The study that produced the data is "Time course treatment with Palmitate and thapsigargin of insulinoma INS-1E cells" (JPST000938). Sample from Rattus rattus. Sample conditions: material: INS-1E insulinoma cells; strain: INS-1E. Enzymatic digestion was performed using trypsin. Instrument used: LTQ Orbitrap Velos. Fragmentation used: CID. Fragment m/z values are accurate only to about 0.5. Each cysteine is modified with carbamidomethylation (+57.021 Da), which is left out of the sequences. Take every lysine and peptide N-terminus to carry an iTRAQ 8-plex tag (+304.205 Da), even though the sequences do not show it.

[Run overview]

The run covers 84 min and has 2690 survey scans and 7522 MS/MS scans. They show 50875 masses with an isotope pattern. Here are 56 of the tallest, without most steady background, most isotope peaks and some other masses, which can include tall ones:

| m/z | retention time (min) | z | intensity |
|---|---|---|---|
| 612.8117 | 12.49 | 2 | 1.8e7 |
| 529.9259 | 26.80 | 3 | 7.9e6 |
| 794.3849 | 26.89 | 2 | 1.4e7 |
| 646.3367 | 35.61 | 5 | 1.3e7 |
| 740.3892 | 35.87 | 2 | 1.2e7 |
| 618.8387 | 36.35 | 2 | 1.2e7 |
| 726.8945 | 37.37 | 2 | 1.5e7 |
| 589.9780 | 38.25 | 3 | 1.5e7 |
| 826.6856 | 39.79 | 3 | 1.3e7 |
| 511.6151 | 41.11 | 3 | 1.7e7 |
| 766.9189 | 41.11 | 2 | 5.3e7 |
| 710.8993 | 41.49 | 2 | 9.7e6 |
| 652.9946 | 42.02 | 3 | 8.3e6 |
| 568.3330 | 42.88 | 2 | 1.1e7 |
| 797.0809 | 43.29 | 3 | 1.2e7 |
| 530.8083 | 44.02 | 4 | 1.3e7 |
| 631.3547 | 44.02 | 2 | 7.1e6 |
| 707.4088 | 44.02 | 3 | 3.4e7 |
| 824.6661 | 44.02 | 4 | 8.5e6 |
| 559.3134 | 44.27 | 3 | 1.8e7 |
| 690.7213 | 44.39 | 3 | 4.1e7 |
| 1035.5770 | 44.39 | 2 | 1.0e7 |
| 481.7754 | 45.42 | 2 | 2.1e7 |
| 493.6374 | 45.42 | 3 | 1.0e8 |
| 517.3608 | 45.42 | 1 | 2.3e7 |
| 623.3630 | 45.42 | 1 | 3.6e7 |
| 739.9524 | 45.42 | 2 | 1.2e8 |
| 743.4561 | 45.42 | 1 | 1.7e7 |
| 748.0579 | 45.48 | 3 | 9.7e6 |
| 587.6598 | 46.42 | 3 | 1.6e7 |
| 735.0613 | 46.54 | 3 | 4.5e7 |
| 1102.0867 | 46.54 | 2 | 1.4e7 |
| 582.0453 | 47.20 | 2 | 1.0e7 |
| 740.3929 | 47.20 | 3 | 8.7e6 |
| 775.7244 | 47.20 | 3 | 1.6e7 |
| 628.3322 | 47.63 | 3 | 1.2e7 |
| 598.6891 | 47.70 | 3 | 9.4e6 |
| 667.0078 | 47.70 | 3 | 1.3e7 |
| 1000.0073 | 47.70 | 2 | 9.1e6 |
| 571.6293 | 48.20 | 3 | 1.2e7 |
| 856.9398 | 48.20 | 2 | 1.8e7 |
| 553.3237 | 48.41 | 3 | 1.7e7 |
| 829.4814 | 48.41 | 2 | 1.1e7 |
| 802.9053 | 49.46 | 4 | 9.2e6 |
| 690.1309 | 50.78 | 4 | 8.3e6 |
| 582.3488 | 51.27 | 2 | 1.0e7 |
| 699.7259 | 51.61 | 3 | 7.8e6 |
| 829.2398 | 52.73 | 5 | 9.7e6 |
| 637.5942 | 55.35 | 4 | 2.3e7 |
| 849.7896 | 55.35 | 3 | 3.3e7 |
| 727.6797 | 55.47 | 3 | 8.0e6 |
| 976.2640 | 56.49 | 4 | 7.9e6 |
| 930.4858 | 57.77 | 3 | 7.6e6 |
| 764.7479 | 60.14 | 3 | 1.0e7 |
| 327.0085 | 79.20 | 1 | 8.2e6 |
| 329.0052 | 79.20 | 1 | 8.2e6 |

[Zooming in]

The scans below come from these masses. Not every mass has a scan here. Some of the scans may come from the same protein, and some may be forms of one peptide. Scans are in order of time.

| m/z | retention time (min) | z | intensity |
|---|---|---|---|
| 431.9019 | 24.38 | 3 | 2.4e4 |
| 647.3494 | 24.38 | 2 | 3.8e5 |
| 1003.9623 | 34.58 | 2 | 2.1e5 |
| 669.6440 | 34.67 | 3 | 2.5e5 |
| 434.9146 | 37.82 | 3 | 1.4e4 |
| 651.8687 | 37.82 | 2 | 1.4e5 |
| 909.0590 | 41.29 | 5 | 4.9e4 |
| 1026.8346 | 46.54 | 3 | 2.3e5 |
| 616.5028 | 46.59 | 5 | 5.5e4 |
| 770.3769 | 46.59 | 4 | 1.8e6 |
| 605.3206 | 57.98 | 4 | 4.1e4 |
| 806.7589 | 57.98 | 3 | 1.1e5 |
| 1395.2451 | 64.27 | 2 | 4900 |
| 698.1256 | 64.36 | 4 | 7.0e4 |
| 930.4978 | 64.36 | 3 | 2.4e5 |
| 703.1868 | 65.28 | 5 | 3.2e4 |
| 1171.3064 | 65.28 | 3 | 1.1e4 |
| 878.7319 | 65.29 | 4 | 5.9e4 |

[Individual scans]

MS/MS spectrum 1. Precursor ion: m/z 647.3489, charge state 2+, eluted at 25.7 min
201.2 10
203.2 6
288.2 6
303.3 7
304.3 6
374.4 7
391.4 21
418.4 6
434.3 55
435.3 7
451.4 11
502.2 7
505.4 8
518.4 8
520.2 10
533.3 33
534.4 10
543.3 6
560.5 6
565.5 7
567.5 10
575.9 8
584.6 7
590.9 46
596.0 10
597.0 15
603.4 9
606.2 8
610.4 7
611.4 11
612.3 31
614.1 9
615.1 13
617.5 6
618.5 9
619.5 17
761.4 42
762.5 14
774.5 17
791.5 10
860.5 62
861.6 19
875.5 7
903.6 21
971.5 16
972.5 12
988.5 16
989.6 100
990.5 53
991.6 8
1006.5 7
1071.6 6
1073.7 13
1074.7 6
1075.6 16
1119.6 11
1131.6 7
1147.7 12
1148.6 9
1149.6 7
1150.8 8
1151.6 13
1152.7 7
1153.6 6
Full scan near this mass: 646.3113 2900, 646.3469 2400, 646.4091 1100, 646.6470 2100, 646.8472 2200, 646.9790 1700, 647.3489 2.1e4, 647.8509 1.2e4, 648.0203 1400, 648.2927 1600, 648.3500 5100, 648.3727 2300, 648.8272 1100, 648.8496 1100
Ion assignments: y3+ (391.4), y4+ (520.2), y6+ (761.4), y7+ (860.5), b1+ (434.3), b2+ (533.3), b4+ (774.5), b5+ (903.6), b7+ (1119.6), y3-NH3+ (374.4), a2+ (505.4), a3+ (618.5), a5+ (875.5), b1+ 13C (435.3), b2+ 13C (534.4), y6+ 13C (762.5), y7+ 13C (861.6)
Candidate: EVLQESER (0.98)
Source protein: Solute carrier family 25 member 3 (Tmpo, A0A8I6AFR4, Rattus norvegicus)

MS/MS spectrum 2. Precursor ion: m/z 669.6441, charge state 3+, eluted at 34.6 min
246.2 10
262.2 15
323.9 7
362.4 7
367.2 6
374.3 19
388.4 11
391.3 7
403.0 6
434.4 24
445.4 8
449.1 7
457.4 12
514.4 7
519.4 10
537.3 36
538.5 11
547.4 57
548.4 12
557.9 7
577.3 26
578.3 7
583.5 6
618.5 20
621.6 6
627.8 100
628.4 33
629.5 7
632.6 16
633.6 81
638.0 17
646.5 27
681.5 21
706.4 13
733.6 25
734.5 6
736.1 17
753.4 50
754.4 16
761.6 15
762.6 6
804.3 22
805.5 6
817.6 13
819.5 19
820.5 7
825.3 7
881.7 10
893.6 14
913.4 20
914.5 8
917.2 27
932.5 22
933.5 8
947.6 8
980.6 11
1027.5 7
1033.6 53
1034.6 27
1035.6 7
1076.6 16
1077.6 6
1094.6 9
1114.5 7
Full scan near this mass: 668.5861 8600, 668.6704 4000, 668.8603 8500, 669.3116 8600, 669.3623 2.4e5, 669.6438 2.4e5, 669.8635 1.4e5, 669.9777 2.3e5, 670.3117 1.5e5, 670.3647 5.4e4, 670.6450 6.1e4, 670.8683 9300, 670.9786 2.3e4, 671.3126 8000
Ion assignments: y2+ (246.2), y3+ (374.3), y4+ (537.3), y6+ (753.4), y7+ (913.4), y7++ (457.4), y8+ (1027.5), y8++ (514.4), y9+ (1114.5), y9++ (557.9), y10++ (638.0), y11++ (681.5), b1+ (434.4), b2+ (547.4), b3+ (646.5), b4+ (733.6), b5+ (893.6), b6+ (980.6), b7+ (1094.6), b8++ (627.8), b10++ (736.1), b11++ (817.6), b12++ (881.7), b13++ (917.2), b7-H2O+ (1076.6), a2+ (519.4), a3+ (618.5), y4+ 13C (538.5), b2+ 13C (548.4), b4+ 13C (734.5), y6+ 13C (754.4), y7+ 13C (914.5)
Candidate: ELVSCSNCTDYQAR (0.99)
Source protein: Serine--tRNA ligase, cytoplasmic (Sars1, Q6P799, Rattus norvegicus)

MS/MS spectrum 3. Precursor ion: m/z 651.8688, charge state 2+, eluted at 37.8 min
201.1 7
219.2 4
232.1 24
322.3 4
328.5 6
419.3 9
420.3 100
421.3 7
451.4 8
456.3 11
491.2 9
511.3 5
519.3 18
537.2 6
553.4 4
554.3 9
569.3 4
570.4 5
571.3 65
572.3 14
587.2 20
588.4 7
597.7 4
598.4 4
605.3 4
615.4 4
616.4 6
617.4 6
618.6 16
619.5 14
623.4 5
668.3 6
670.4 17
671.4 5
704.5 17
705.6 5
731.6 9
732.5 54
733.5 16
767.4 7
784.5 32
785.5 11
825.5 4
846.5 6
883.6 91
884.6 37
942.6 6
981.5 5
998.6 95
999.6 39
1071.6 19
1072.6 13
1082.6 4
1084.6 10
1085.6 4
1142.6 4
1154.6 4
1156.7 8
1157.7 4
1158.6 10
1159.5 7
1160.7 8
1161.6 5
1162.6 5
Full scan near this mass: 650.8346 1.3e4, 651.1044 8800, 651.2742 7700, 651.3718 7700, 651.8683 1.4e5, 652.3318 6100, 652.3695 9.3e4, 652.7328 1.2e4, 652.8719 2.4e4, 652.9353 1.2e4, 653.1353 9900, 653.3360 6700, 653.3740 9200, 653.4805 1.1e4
Ion assignments: y2+ (232.1), y5+ (571.3), y6+ (670.4), y7+ (784.5), y8+ (883.6), b1+ (420.3), b2+ (519.3), b4+ (732.5), b6+ (942.6), b7+ (1071.6), y4-H2O+ (456.3), y5-H2O+ (553.4), y5-NH3+ (554.3), y7-NH3+ (767.4), b3-H2O+ (615.4), b3-NH3+ (616.4), a2+ (491.2), a4+ (704.5), b1+ 13C (421.3), y5+ 13C (572.3), y6+ 13C (671.4), b4+ 13C (733.5), y7+ 13C (785.5), y8+ 13C (884.6), b7+ 13C (1072.6)
Candidate: DVNVPLEGR (0.99)
Source protein: DLG associated protein 5 (Dlgap5, F7F1S0, Rattus norvegicus)

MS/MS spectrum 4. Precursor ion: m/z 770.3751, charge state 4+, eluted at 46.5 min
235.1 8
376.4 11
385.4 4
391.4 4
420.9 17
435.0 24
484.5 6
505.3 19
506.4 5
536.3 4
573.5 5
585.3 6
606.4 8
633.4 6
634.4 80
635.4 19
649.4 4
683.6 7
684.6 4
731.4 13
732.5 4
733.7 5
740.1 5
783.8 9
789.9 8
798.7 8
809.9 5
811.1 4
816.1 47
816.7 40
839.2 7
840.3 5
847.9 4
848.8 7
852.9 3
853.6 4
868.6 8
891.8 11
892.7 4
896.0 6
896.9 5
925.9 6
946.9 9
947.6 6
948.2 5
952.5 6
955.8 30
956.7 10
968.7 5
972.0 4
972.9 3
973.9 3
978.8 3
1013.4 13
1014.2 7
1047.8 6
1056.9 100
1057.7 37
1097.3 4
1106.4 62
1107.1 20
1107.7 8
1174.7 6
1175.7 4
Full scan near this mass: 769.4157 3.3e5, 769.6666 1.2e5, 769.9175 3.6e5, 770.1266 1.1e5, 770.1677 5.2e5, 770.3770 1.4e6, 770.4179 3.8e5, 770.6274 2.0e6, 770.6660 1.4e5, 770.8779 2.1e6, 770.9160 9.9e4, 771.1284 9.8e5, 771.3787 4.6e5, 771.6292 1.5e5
Ion assignments: y3+ (391.4), y13++ (798.7), y15++ (891.8), y16++ (955.8), y17++ (1013.4), y18++ (1056.9), y19++ (1106.4), y20++ (1174.7), y20+++ (783.8), b1+ (376.4), b2+ (505.3), b3+ (634.4), b4+ (731.4), b5+ (868.6), b5++ (435.0), b6++ (484.5), b9++ (649.4), a3+ (606.4), b12++ or y21+++ (816.1), b2+ 13C (506.4), b3+ 13C (635.4), b4+ 13C (732.5)
Candidate: AEEPHVSDQSVFSSEREVLQESER (0.99)
Source protein: Solute carrier family 25 member 3 (Tmpo, A0A8I6AFR4, Rattus norvegicus)

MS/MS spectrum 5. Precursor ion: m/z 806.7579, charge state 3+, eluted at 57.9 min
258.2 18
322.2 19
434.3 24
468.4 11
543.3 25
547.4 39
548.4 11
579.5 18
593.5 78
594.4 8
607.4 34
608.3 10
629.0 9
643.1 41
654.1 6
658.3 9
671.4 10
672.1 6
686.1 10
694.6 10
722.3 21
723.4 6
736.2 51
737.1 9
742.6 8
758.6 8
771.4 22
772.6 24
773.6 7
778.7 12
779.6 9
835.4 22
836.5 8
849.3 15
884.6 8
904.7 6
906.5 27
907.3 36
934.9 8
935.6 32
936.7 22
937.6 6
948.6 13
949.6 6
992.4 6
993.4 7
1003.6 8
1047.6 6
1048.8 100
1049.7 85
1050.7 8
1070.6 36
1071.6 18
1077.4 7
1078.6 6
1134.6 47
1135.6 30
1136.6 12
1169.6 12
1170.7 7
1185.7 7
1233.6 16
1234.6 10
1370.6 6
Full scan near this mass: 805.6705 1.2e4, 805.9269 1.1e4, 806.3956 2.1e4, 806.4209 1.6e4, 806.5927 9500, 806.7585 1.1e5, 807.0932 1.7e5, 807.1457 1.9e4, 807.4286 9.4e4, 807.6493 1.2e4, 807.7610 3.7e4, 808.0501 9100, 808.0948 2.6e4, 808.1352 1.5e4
Ion assignments: y2+ (322.2), y5+ (607.4), y6+ (722.3), y7+ (835.4), y8+ (948.6), y9+ (1077.4), y10+ (1134.6), y11+ (1233.6), y12+ (1370.6), y12++ (686.1), y13++ (742.6), y17++ (993.4), b1+ (434.3), b2+ (547.4), b4+ (772.6), b5++ (468.4), b7+ (1185.7), b7++ (593.5), b8++ (643.1), b9++ (671.4), b10++ (736.2), b12++ (849.3), b13++ (906.5), b14++ (934.9), b6+ or b16++ (1048.8), b2+ 13C (548.4), y5+ 13C (608.3), y6+ 13C (723.4), b4+ 13C (773.6), y7+ 13C (836.5), y8+ 13C (949.6), y9+ 13C (1078.6), y10+ 13C (1135.6), y11+ 13C (1234.6)
Candidate: EIPQYLHVGEIIDGIDM(+15.99)R (0.99)
Source protein: hyaluronoglucosaminidase (Cemip2, A0A0G2JZA7, Rattus norvegicus)

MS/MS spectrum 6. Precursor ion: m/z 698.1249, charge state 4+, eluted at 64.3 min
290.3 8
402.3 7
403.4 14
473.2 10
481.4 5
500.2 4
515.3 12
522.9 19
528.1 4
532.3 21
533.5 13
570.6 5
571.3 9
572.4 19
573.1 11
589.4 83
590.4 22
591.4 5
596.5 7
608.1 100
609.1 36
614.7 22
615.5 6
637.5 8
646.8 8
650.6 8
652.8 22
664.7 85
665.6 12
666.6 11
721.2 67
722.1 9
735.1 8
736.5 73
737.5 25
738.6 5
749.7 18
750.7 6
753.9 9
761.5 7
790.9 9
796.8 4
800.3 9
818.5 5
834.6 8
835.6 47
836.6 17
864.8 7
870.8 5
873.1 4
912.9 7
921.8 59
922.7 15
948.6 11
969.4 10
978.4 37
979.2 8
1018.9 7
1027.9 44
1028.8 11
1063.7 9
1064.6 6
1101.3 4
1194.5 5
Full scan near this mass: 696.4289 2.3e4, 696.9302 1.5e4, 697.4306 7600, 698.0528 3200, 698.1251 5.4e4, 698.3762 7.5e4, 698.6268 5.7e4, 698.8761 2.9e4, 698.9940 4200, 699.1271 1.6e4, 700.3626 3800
Ion assignments: y2+ (290.3), y3+ (403.4), y4+ (532.3), y5+ (589.4), y6+ (736.5), y7+ (835.6), y8+ (948.6), y9+ (1063.7), y10++ (596.5), b7++ (522.9), b9++ (608.1), b10++ (664.7), b11++ (721.2), b12++ (749.7), b13++ (800.3), b15++ (921.8), b16++ (978.4), b17++ (1027.9), b18++ (1101.3), b20++ (1194.5), y4-NH3+ (515.3), y5-H2O+ (571.3), y7-NH3+ (818.5), b2-H2O+ (481.4), b16-H2O++ (969.4), y5-NH3+ or b8++ (572.4), y5+ 13C (590.4), y6+ 13C (737.5), y7+ 13C (836.6), y9+ 13C (1064.6)
Candidate: GHM(+15.99)LADVVAIIGTQDIVFGEIDR (0.99)
Source protein: NADH dehydrogenase [ubiquinone] iron-sulfur protein 2, mitochondrial (Ndufs2, Q641Y2, Rattus norvegicus)

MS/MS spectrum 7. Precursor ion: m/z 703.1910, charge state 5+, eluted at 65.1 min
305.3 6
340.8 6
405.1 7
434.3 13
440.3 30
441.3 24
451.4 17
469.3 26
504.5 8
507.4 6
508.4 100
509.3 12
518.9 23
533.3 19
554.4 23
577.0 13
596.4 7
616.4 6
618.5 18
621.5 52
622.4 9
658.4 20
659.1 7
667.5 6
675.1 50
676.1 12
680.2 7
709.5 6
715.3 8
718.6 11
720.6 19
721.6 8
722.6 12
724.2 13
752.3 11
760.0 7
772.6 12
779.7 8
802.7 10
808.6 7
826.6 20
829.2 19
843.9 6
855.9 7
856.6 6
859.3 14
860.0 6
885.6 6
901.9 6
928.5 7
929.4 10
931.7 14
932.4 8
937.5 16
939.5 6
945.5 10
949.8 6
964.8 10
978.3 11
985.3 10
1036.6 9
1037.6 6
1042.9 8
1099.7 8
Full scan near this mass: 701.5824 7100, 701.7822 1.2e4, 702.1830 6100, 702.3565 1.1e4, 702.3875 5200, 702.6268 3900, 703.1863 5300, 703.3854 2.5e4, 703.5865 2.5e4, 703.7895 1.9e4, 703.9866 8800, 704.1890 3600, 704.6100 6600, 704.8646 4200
Ion assignments: y1+ (451.4), y2+ (508.4), y3+ (621.5), y4+ (720.6), y5++ (577.0), y7++ (715.3), y8++ (779.7), y15+++ (802.7), y17+++ (859.3), b1+ (434.3), b2+ (533.3), b3+ (680.2), b5+ (937.5), b6+ (1036.6), b9++ (675.1), b12++ (855.9), b14++ (978.3), b15++ (1042.9), y2+ 13C (509.3), y3+ 13C (622.4), y4+ 13C (721.6), b6+ 13C (1037.6)
Candidate: EVM(+15.99)QEVAQLSQFDEELYKVIGK (0.90)
Source protein: Serine--tRNA ligase, cytoplasmic (Sars1, Q6P799, Rattus norvegicus)

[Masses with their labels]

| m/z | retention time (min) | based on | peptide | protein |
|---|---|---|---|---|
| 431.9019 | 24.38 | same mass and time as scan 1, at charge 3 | EVLQESER | Tmpo |
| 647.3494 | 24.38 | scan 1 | EVLQESER | Tmpo |
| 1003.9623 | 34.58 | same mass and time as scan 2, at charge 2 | ELVSCSNCTDYQAR | Sars1 |
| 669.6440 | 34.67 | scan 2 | ELVSCSNCTDYQAR | Sars1 |
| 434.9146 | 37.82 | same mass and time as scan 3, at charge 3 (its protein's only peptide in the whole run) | DVNVPLEGR | Dlgap5 (rests on one peptide) |
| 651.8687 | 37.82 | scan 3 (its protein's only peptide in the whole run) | DVNVPLEGR | Dlgap5 (rests on one peptide) |
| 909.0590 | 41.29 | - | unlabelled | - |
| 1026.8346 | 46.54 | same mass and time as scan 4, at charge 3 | AEEPHVSDQSVFSSEREVLQESER | Tmpo |
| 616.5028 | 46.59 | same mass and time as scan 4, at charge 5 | AEEPHVSDQSVFSSEREVLQESER | Tmpo |
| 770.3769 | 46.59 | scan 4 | AEEPHVSDQSVFSSEREVLQESER | Tmpo |
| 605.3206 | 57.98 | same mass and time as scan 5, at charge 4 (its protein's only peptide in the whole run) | EIPQYLHVGEIIDGIDM(+15.99)R | Cemip2 (rests on one peptide) |
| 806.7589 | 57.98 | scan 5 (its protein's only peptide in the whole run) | EIPQYLHVGEIIDGIDM(+15.99)R | Cemip2 (rests on one peptide) |
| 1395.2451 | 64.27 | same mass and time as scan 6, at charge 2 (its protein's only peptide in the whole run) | GHM(+15.99)LADVVAIIGTQDIVFGEIDR | Ndufs2 (rests on one peptide) |
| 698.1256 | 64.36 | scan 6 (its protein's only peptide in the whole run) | GHM(+15.99)LADVVAIIGTQDIVFGEIDR | Ndufs2 (rests on one peptide) |
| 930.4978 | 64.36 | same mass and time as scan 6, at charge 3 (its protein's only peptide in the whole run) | GHM(+15.99)LADVVAIIGTQDIVFGEIDR | Ndufs2 (rests on one peptide) |
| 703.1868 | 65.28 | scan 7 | EVM(+15.99)QEVAQLSQFDEELYKVIGK | Sars1 |
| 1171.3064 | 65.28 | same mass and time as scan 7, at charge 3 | EVM(+15.99)QEVAQLSQFDEELYKVIGK | Sars1 |
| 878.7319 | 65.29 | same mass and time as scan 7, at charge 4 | EVM(+15.99)QEVAQLSQFDEELYKVIGK | Sars1 |

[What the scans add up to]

- Scans 1 and 4: 2 peptides of Solute carrier family 25 member 3 (Tmpo, A0A8I6AFR4, Rattus norvegicus). These scans cover residues 340-363 of its 692 residues.
- Scans 2 and 7: 2 peptides of Serine--tRNA ligase, cytoplasmic (Sars1, Q6P799, Rattus norvegicus). These scans cover residues 232-253 and 391-404 of its 512 residues.